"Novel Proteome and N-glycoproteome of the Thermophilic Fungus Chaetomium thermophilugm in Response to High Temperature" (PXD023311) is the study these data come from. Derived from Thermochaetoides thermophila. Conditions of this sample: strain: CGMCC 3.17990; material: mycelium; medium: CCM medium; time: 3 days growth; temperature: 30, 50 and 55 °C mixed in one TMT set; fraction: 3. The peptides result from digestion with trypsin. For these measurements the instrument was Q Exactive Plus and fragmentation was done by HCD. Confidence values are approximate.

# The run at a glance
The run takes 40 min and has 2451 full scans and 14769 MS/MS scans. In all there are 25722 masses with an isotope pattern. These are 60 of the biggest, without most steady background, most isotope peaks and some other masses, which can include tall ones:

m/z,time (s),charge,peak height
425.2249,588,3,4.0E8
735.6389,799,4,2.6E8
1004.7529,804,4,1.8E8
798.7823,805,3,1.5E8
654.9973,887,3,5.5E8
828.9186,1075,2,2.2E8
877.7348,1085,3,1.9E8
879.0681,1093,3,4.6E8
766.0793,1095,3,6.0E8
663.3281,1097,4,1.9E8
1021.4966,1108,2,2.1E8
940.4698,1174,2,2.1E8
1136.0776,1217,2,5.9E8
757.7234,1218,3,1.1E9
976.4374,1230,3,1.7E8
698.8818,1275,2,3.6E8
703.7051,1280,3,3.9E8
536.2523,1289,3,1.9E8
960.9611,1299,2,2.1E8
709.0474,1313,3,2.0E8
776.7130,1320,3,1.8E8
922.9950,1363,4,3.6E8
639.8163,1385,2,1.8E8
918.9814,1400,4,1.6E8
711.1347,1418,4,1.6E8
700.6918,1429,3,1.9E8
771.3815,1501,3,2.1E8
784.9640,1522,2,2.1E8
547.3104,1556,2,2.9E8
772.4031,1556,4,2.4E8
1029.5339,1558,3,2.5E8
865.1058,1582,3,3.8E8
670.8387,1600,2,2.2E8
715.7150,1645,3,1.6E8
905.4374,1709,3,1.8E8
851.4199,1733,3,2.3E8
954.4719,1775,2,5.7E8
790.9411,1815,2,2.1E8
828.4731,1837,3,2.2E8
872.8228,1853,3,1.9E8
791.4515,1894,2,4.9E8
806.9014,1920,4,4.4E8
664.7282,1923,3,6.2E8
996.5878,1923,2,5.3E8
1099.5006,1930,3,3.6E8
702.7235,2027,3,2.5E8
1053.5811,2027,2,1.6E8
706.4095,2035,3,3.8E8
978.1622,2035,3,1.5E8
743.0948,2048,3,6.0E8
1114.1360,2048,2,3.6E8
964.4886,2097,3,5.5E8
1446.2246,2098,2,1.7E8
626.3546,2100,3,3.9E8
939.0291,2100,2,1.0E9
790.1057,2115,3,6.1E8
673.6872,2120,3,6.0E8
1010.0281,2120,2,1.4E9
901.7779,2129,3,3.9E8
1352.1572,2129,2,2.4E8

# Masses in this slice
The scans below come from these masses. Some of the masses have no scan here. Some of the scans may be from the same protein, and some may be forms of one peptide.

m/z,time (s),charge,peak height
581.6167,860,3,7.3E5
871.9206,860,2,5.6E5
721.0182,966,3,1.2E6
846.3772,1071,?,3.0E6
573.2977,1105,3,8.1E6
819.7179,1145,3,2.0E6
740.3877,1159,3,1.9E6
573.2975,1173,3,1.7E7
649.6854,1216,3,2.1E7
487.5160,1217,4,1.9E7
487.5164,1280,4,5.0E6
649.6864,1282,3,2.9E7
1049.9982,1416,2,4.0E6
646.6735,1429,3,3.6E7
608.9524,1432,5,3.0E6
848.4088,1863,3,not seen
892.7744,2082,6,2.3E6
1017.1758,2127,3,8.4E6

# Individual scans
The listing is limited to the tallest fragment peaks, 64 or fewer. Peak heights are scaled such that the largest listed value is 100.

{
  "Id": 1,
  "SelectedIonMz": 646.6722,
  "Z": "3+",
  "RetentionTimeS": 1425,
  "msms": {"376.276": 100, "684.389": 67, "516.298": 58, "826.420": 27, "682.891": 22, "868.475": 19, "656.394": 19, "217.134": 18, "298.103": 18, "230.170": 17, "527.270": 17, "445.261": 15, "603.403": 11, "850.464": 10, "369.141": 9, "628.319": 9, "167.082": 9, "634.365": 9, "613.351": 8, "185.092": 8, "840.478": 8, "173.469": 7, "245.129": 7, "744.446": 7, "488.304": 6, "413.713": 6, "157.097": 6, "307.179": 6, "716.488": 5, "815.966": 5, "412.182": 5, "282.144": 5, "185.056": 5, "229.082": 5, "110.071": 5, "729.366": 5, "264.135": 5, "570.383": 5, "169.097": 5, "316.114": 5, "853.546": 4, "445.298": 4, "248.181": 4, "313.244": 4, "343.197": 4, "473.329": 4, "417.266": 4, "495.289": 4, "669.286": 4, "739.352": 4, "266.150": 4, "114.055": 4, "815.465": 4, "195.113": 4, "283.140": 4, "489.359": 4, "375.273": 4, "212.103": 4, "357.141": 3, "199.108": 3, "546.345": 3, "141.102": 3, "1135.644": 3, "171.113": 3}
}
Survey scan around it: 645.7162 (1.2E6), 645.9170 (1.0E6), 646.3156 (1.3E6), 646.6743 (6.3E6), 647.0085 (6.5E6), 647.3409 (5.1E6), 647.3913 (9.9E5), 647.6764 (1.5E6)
Annotated peaks: int(AP-CO) at 141.102, int(PS-CO) at 157.097, int(PS-H2O) at 167.082, int(AP) at 169.097, int(PT-CO) at 171.113, int(PS) at 185.092, int(PT) at 199.108, int(PF-CO) at 217.134, intact tag at 230.170, int(PF) at 245.129, int(PSP-H2O) at 264.135, int(PAP) at 266.150, int(PSP) at 282.144, y(1) at 376.276, y(5)²⁺ at 413.713, a(3) at 417.266, b(3) at 445.261, a(4) at 488.304, b(4) at 516.298, y(2) at 527.270, b(5) at 613.351, y(3) at 628.319, a(6) at 656.394, b(6) at 684.389, y(4) at 729.366, y(5) at 826.420, a(8) at 840.478, b(8)-H2O at 850.464, b(8) at 868.475
Candidate peptides:
1. (+229.16)-SGAAPAPSPFPTTC(+47.98)K(+229.16) [90%]

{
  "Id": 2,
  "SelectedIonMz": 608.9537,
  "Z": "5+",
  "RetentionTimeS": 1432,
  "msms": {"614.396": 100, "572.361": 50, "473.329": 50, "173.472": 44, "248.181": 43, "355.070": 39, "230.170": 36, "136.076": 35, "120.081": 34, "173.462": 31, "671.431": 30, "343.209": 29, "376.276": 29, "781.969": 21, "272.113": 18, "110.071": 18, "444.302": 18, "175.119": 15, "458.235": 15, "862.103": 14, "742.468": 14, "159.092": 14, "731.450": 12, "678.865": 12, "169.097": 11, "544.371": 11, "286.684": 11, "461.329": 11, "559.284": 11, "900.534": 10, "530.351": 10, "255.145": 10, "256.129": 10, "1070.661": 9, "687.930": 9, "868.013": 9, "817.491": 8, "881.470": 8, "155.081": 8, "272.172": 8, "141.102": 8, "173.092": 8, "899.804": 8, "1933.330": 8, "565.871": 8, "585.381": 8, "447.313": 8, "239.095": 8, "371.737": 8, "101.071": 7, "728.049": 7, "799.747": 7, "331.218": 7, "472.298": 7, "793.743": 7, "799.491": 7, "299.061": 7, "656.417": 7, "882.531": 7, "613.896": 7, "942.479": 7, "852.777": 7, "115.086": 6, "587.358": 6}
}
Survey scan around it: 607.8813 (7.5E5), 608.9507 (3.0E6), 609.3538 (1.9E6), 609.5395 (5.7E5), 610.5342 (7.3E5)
Annotated peaks: imm. Q at 101.071, imm. F at 120.081, imm. Y at 136.076, int(PA-CO) at 141.102, int(AT-H2O) at 155.081, int(PA) at 169.097, int(AT) at 173.092, intact tag at 230.170, b(1) at 331.218, y(4)-NH3²⁺ at 343.209, y(1) at 376.276, b(2) at 444.302, y(2) at 473.329, y(5)²⁺ at 530.351, a(3) at 544.371, y(6)²⁺ at 565.871, b(3) at 572.361, y(7)²⁺ at 614.396, b(4) at 671.431, y(8)²⁺ at 687.930, y(9)²⁺ at 731.450, b(5) at 742.468, y(10)²⁺ at 781.969, b(6) at 799.491, y(11)²⁺ at 817.491, y(12)²⁺ at 868.013, b(7)-H2O at 882.531, b(7) at 900.534
Candidate peptides:
1. (+229.16)-TLQVAGTYATATATSFPAK(+229.16)QTPK(+229.16) [99%]

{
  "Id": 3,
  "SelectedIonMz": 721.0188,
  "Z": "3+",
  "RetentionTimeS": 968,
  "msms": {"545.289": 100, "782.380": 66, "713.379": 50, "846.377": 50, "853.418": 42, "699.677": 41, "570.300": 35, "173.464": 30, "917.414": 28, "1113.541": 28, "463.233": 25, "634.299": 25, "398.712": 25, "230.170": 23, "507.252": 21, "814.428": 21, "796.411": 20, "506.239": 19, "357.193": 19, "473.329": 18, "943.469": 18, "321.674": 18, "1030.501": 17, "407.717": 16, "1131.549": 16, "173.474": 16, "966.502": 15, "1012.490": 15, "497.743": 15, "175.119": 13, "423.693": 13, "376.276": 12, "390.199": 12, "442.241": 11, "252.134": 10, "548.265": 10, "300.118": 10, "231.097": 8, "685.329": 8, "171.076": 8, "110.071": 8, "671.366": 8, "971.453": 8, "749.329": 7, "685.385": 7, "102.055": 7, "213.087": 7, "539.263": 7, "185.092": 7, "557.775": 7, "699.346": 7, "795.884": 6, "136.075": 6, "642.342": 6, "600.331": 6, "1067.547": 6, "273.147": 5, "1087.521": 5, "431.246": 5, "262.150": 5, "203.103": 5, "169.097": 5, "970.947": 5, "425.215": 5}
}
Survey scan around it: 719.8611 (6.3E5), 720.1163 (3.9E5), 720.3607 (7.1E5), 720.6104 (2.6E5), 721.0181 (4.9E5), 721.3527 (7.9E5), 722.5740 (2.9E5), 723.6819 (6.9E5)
Annotated peaks: imm. E at 102.055, int(PA) at 169.097, y(1) at 175.119, int(PD-CO) at 185.092, int(TE-CO) at 203.103, int(PD) at 213.087, intact tag at 230.170, int(TE) at 231.097, y(2) at 262.150, y(7)²⁺ at 423.693, b(2) at 431.246, y(4)-CH4SO at 442.241, y(4) at 506.239, b(3) at 545.289, y(5)-CH4SO at 570.300, y(5) at 634.299, b(4) at 642.342, y(6)-CH4SO at 685.329, a(5) at 685.385, b(5) at 713.379, y(6) at 749.329, y(7)-CH4SO at 782.380, b(6)-H2O at 796.411, b(6) at 814.428, y(7) at 846.377, y(8)-CH4SO at 853.418, y(8) at 917.414, b(7) at 943.469, y(9)-CH4SO at 966.502, b(8)-H2O at 1012.490, b(8) at 1030.501, y(10)-CH4SO at 1067.547, b(9)-H2O at 1113.541, b(9) at 1131.549
Candidate peptides:
1. (+229.16)-NSNPATESTIAPDQPM(+15.99)SR [99%]

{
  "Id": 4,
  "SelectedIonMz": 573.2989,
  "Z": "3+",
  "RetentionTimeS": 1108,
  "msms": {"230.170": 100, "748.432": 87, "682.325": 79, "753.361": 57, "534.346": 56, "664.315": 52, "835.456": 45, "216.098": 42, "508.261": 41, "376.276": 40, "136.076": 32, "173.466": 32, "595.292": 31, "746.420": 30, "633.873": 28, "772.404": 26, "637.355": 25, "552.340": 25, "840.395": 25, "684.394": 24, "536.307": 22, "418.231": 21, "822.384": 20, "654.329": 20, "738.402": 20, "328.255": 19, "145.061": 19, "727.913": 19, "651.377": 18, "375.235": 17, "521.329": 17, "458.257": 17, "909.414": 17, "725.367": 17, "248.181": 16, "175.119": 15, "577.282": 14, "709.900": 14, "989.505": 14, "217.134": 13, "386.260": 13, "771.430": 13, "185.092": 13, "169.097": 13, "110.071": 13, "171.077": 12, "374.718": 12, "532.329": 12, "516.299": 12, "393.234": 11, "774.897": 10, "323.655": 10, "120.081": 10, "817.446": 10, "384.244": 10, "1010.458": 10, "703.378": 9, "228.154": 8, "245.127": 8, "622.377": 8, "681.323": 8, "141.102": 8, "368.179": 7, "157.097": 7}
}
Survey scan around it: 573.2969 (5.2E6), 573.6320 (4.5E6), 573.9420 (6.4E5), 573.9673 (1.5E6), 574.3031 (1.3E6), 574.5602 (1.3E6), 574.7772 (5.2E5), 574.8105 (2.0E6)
Annotated peaks: imm. F at 120.081, b(2) at 145.061, b(3) at 216.098, intact tag at 230.170, y(1) at 376.276, y(5)²⁺ at 418.231, y(2) at 536.307, y(3) at 637.355, y(4) at 738.402, y(5)-H2O at 817.446, y(5) at 835.456
Candidate peptides:
1. SGAAPAPSPFPTTC(+57.02)K(+229.16) [99%]

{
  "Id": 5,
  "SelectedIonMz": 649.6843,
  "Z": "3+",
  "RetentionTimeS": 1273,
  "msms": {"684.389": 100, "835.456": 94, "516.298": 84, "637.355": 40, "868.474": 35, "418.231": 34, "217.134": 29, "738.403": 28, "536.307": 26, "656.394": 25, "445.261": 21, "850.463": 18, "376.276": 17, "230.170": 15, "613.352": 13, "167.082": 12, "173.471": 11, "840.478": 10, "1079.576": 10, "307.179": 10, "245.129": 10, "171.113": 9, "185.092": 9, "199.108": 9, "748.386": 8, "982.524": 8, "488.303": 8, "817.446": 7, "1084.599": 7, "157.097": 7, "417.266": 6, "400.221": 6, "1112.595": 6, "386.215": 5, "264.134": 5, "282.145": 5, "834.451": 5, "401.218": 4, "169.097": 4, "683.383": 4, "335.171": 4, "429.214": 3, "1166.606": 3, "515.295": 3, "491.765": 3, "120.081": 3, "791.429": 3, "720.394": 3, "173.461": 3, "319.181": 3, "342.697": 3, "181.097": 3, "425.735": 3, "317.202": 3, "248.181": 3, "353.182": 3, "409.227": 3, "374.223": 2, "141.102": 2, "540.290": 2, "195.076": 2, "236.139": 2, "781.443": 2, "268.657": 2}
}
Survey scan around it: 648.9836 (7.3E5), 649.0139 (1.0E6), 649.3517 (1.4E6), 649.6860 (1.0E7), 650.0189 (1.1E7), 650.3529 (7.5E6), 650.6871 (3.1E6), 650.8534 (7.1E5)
Compared with scan 4, this peptide measures about 229.16 Da heavier. Shared peaks include that scan's y(1), y(2), y(3), y(4), y(5) and y(5)²⁺. Shifted by that mass: that scan's b(2) to 374.223, b(3) to 445.261.
Annotated peaks: imm. F at 120.081, int(AP-CO) at 141.102, int(PS-CO) at 157.097, int(PS-H2O) at 167.082, int(AP) at 169.097, int(PT-CO) at 171.113, int(PT-H2O) at 181.097, int(PS) at 185.092, int(PT) at 199.108, int(PF-CO) at 217.134, intact tag at 230.170, int(PF) at 245.129, int(PSP-H2O) at 264.134, y(2)²⁺ at 268.657, int(PSP) at 282.145, b(1) at 317.202, y(3)²⁺ at 319.181, int(PAPS) at 353.182, b(2) at 374.223, y(1) at 376.276, y(5)-H2O²⁺ at 409.227, a(3) at 417.266, y(5)²⁺ at 418.231, int(PSPF) at 429.214, b(3) at 445.261, a(4) at 488.303, y(6)²⁺ at 491.765, b(4) at 516.298, y(2) at 536.307, y(7)²⁺ at 540.290, b(5) at 613.352, y(3) at 637.355, a(6) at 656.394, b(6) at 684.389, y(4)-H2O at 720.394, y(4) at 738.403, b(7) at 781.443, y(5)-H2O at 817.446, y(5) at 835.456, a(8) at 840.478, b(8)-H2O at 850.463, b(8) at 868.474, y(6) at 982.524, y(7) at 1079.576, a(10) at 1084.599, b(10) at 1112.595, y(8) at 1166.606
Candidate peptides:
1. (+229.16)-SGAAPAPSPFPTTC(+57.02)K(+229.16) [99%]

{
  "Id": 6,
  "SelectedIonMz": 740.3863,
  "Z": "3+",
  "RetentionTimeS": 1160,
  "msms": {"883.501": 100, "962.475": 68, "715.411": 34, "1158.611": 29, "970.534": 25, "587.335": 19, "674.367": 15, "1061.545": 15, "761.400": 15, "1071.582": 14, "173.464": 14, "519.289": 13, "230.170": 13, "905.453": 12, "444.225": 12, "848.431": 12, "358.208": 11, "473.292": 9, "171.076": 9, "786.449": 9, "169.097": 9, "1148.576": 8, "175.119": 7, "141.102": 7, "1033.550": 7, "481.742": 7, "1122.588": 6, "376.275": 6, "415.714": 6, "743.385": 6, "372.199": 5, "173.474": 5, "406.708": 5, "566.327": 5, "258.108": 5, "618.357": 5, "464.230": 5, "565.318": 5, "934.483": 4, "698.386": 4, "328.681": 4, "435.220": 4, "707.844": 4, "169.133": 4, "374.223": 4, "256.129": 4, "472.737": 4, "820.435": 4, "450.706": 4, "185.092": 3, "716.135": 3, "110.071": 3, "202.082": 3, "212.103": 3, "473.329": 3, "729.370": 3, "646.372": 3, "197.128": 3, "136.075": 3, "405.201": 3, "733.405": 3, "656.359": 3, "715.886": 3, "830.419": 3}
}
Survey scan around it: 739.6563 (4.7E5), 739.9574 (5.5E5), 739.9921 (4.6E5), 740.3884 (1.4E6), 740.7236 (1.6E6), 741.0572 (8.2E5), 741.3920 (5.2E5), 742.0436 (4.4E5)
Annotated peaks: int(PA-CO) at 141.102, int(PA) at 169.097, int(PV-CO) at 169.133, y(1) at 175.119, int(SP) at 185.092, int(PV) at 197.128, int(NS) at 202.082, intact tag at 230.170, int(SPA) at 256.129, y(7)²⁺ at 358.208, b(2) at 374.223, b(3) at 473.292, y(5) at 519.289, b(4) at 587.335, y(6) at 618.357, a(5) at 646.372, b(5)-H2O at 656.359, b(5) at 674.367, y(7)-NH3 at 698.386, y(7) at 715.411, a(6) at 733.405, b(6)-H2O at 743.385, b(6) at 761.400, y(8) at 786.449, a(7) at 820.435, b(7)-H2O at 830.419, b(7) at 848.431, y(9) at 883.501, b(8) at 905.453, a(9) at 934.483, b(9) at 962.475, y(10) at 970.534, a(10) at 1033.550, b(10) at 1061.545, y(11) at 1071.582, b(11) at 1148.576, y(12) at 1158.611
Candidate peptides:
1. (+229.16)-GSVNSSSGGVSTSPAPVGSLSR [99%]

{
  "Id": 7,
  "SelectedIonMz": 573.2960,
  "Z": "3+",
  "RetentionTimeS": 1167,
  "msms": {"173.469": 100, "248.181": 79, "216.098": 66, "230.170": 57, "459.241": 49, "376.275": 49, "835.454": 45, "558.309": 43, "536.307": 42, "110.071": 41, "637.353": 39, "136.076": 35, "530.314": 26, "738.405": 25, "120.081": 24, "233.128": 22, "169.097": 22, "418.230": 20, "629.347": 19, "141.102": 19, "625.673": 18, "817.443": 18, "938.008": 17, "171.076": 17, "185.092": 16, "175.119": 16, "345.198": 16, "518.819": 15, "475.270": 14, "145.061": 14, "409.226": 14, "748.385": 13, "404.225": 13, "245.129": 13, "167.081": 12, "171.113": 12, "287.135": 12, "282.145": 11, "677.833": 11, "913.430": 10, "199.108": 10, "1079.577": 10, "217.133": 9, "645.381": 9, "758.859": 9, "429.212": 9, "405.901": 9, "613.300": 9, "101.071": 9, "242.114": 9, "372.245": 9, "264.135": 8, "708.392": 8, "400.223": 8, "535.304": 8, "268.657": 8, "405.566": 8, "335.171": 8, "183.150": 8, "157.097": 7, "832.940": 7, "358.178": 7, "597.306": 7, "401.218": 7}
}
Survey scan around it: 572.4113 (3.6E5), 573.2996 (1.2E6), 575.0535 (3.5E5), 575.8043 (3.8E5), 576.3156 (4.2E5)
Same precursor as scan 4. Recurring here: that scan's b(2), b(3), y(1), y(2), y(3), y(4), y(5) and y(5)²⁺.
Annotated peaks: imm. F at 120.081, b(2) at 145.061, b(3) at 216.098, intact tag at 230.170, int(PSP-H2O) at 264.135, y(2)²⁺ at 268.657, int(PSP) at 282.145, b(4) at 287.135, y(1) at 376.275, y(5)-H2O²⁺ at 409.226, y(5)²⁺ at 418.230, int(PSPF) at 429.212, y(2) at 536.307, int(PAPSPF) at 597.306, y(3) at 637.353, y(4) at 738.405, y(5)-H2O at 817.443, y(5) at 835.454, y(7) at 1079.577
Candidate peptides:
1. SGAAPAPSPFPTTC(+57.02)K(+229.16) [99%]

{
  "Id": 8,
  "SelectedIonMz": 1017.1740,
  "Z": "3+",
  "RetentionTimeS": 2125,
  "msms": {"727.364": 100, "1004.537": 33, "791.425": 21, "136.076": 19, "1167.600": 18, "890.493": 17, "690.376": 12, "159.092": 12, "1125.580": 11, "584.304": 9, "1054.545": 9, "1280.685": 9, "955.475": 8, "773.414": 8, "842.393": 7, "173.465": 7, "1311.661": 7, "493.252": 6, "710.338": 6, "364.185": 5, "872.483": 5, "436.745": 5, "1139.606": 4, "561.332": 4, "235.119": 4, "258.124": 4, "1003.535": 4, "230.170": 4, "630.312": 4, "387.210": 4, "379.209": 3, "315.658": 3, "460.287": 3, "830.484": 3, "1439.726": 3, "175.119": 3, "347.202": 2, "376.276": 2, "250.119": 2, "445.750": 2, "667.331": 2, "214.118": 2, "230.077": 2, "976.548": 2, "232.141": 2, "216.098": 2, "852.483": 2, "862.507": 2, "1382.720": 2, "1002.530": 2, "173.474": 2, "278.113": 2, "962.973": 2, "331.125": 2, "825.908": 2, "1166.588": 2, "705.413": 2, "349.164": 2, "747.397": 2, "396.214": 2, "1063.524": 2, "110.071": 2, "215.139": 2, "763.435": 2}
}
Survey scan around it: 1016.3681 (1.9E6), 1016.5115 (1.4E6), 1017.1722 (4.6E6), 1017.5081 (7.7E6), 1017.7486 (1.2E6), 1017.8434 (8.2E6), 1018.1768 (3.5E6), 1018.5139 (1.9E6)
Annotated peaks: none made
Candidate peptides: no peptide assigned

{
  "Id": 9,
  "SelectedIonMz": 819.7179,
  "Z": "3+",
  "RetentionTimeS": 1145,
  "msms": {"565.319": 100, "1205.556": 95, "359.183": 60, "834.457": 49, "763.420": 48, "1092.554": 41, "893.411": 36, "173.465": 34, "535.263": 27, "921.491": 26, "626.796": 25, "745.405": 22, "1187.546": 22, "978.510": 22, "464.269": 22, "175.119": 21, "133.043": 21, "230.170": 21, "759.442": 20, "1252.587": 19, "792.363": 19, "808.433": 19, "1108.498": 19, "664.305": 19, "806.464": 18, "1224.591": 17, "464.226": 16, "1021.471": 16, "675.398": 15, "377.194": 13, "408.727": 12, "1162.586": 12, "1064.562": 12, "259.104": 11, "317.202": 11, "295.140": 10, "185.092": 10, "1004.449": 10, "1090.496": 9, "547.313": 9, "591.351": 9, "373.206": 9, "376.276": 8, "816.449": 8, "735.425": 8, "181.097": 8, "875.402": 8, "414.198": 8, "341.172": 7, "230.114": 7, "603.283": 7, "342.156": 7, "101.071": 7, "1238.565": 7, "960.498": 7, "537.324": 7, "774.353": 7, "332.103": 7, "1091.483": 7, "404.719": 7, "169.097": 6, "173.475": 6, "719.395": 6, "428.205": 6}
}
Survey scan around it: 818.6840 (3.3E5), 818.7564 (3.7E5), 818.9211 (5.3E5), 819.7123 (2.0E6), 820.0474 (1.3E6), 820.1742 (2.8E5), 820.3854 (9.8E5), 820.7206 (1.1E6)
Annotated peaks: imm. Q at 101.071, imm. C(cam) at 133.043, y(1) at 175.119, int(PS) at 185.092, int(QT) at 230.114, intact tag at 230.170, int(SGN) at 259.104, b(1) at 317.202, int(GNC(+57.02)) at 332.103, y(2)-H2O at 359.183, y(2) at 377.194, int(PSQT) at 414.198, y(3) at 464.226, b(2) at 464.269, y(4) at 535.263, a(3) at 537.324, b(3)-H2O at 547.313, b(3) at 565.319, y(10)²⁺ at 603.283, y(5) at 664.305, a(5) at 735.425, b(5)-H2O at 745.405, b(5) at 763.420, y(6)-H2O at 774.353, y(6) at 792.363, a(6) at 806.464, b(6)-H2O at 816.449, b(6) at 834.457, y(7)-H2O at 875.402, y(7) at 893.411, b(7) at 921.491, b(8)-H2O at 960.498, b(8) at 978.510, y(8)-NH3 at 1004.449, y(8) at 1021.471, a(9) at 1064.562, y(9)-H2O at 1090.496, y(9)-NH3 at 1091.483, b(9) at 1092.554, y(9) at 1108.498, y(10)-H2O at 1187.546, y(10) at 1205.556, a(10) at 1224.591, b(10) at 1252.587
Candidate peptides:
1. (+229.16)-SFTPTASGNC(+57.02)PSQTQEASW(+15.99)R [90%]

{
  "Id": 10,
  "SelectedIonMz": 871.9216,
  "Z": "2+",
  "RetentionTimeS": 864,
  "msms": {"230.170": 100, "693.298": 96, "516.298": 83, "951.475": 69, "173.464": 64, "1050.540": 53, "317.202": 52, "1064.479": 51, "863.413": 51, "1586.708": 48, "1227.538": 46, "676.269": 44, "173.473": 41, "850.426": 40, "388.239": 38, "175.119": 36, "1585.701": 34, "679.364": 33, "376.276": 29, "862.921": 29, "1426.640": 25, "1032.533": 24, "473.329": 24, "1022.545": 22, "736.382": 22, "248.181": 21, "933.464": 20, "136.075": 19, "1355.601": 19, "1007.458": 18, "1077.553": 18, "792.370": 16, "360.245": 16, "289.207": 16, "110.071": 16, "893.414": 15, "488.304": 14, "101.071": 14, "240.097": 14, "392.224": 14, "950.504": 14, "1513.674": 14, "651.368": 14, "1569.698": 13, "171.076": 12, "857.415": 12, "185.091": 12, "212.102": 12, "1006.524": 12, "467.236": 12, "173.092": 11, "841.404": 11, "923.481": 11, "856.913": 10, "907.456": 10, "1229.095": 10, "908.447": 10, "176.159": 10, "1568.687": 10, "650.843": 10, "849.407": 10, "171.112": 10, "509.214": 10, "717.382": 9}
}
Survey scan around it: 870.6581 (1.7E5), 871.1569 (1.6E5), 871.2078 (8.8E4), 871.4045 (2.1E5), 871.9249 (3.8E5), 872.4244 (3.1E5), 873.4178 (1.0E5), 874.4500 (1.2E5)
Annotated peaks: imm. Q at 101.071, imm. Y at 136.075, y(1) at 175.119, int(PS) at 185.091, intact tag at 230.170, a(1) at 289.207, b(1) at 317.202, a(2) at 360.245, b(2) at 388.239, a(3) at 488.304, y(4) at 509.214, b(3) at 516.298, a(4) at 651.368, y(6)-NH3 at 676.269, b(4) at 679.364, y(6) at 693.298, b(5) at 736.382, y(7) at 792.370, b(6) at 850.426, precursor-H2O²⁺ at 862.921, precursor-NH3²⁺ at 863.413, y(8) at 893.414, a(7) at 923.481, b(7)-H2O at 933.464, b(7) at 951.475, y(9) at 1007.458, a(8) at 1022.545, b(8)-H2O at 1032.533, b(8) at 1050.540, y(10) at 1064.479, y(11) at 1227.538, y(12) at 1355.601, y(13) at 1426.640
Candidate peptides:
1. (+229.16)-SAQYGNTVPSSC(+57.02)SR [99%]

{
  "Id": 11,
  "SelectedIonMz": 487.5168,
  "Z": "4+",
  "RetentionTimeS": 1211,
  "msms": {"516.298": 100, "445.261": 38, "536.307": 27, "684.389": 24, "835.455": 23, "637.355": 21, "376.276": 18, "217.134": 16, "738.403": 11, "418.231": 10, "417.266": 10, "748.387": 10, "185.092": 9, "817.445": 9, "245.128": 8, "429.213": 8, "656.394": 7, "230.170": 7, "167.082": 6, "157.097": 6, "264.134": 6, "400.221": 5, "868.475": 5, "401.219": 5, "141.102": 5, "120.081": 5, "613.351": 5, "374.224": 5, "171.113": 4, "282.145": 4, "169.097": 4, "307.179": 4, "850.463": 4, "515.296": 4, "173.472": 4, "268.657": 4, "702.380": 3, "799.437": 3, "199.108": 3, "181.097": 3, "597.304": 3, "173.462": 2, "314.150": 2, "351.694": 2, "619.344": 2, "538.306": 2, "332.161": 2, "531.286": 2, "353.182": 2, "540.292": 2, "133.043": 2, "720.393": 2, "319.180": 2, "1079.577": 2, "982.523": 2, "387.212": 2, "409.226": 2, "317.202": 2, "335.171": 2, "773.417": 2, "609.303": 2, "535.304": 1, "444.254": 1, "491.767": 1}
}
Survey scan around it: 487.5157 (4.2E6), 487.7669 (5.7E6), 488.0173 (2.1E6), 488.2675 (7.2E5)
The same neutral mass as scan 5, in a different charge state. The peaks in common include scan 5's y(3)²⁺, y(4), y(5), y(5)²⁺, y(6), y(6)²⁺, y(7) and y(7)²⁺.
Annotated peaks: imm. F at 120.081, imm. C(cam) at 133.043, int(AP-CO) at 141.102, int(PS-CO) at 157.097, int(PS-H2O) at 167.082, int(AP) at 169.097, int(PT-CO) at 171.113, int(PT-H2O) at 181.097, int(PS) at 185.092, int(PT) at 199.108, int(PF-CO) at 217.134, intact tag at 230.170, int(PF) at 245.128, int(PSP-H2O) at 264.134, y(2)²⁺ at 268.657, int(PSP) at 282.145, int(SPF-H2O) at 314.150, b(1) at 317.202, y(3)²⁺ at 319.180, int(SPF) at 332.161, int(PAPS) at 353.182, b(2) at 374.224, y(1) at 376.276, y(5)-H2O²⁺ at 409.226, a(3) at 417.266, y(5)²⁺ at 418.231, int(PSPF) at 429.213, b(3) at 445.261, y(6)²⁺ at 491.767, b(4) at 516.298, y(7)-H2O²⁺ at 531.286, y(2) at 536.307, y(7)²⁺ at 540.292, int(PAPSPF) at 597.304, b(5) at 613.351, y(3)-H2O at 619.344, y(3) at 637.355, a(6) at 656.394, b(6) at 684.389, y(4)-H2O at 720.393, y(4) at 738.403, y(5)-H2O at 817.445, y(5) at 835.455, b(8)-H2O at 850.463, b(8) at 868.475, y(6) at 982.523, y(7) at 1079.577
Candidate peptides:
1. (+229.16)-SGAAPAPSPFPTTC(+57.02)K(+229.16) [99%]

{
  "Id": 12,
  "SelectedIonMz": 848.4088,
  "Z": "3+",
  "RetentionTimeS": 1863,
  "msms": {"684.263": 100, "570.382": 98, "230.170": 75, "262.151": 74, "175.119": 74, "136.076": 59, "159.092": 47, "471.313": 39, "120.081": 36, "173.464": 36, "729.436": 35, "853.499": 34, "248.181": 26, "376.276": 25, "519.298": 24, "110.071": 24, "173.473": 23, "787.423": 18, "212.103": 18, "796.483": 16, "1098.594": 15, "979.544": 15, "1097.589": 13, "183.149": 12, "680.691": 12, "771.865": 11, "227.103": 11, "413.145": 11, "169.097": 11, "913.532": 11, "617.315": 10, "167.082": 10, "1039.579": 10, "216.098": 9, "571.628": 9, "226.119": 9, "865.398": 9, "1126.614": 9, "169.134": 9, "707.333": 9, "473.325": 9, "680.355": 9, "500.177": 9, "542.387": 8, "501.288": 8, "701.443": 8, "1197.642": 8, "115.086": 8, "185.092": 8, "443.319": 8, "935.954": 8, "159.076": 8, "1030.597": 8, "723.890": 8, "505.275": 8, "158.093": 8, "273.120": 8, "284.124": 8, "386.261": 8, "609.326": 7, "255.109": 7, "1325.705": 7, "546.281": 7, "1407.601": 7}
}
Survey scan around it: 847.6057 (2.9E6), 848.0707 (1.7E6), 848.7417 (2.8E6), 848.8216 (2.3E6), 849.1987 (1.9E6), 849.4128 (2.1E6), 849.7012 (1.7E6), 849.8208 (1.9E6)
Annotated peaks: imm. Y at 136.076, y(1)-NH3 at 158.093, int(SA) at 159.076, imm. W at 159.092, int(PS-H2O) at 167.082, y(1) at 175.119, int(PS) at 185.092, int(NT) at 216.098, int(PE) at 227.103, intact tag at 230.170, int(GNT-H2O) at 255.109, y(2) at 262.151, int(GNT) at 273.120, int(PEG) at 284.124, y(3) at 413.145, a(3) at 443.319, b(3) at 471.313, y(4) at 500.177, a(4) at 542.387, b(4) at 570.382, y(6) at 684.263, b(6) at 796.483, b(7) at 853.499, b(8) at 1039.579, b(9) at 1126.614, b(10) at 1197.642, b(11) at 1325.705
Candidate peptides:
1. (+229.16)-AGIVPEGWSAQYGNTVPSSC(+47.98)SR [90%]

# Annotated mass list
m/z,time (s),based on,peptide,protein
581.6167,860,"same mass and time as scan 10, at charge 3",(+229.16)-SAQYGNTVPSSC(+57.02)SR,Glucoamylase (G0RZA2)
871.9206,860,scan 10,(+229.16)-SAQYGNTVPSSC(+57.02)SR,Glucoamylase (G0RZA2)
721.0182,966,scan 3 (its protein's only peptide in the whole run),(+229.16)-NSNPATESTIAPDQPM(+15.99)SR,Putative ADP-ribosylation factor (G0S432) (rests on one peptide)
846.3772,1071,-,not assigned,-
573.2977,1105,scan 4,SGAAPAPSPFPTTC(+57.02)K(+229.16),Glucoamylase (G0RZA2)
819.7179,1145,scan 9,(+229.16)-SFTPTASGNC(+57.02)PSQTQEASW(+15.99)R,Glucoamylase (G0RZA2)
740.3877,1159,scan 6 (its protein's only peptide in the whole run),(+229.16)-GSVNSSSGGVSTSPAPVGSLSR,RING-type E3 ubiquitin transferase (G0SCN1) (rests on one peptide)
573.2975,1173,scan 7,SGAAPAPSPFPTTC(+57.02)K(+229.16),Glucoamylase (G0RZA2)
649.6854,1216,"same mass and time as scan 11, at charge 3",(+229.16)-SGAAPAPSPFPTTC(+57.02)K(+229.16),Glucoamylase (G0RZA2)
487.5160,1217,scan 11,(+229.16)-SGAAPAPSPFPTTC(+57.02)K(+229.16),Glucoamylase (G0RZA2)
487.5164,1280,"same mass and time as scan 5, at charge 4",(+229.16)-SGAAPAPSPFPTTC(+57.02)K(+229.16),Glucoamylase (G0RZA2)
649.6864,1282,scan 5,(+229.16)-SGAAPAPSPFPTTC(+57.02)K(+229.16),Glucoamylase (G0RZA2)
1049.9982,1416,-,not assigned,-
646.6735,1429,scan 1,(+229.16)-SGAAPAPSPFPTTC(+47.98)K(+229.16),Glucoamylase (G0RZA2)
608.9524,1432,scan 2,(+229.16)-TLQVAGTYATATATSFPAK(+229.16)QTPK(+229.16),Glucoamylase (G0RZA2)
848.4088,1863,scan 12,(+229.16)-AGIVPEGWSAQYGNTVPSSC(+47.98)SR,Glucoamylase (G0RZA2)
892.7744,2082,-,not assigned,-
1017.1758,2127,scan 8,not assigned,-

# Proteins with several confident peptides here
- Scans 1, 2, 4, 5, 7, 9, 10, 11 and 12: 5 peptides of Glucoamylase (CTHT_0002240, G0RZA2, Chaetomium thermophilum). These scans cover residues 501-560 and 648-667 of its 667 residues.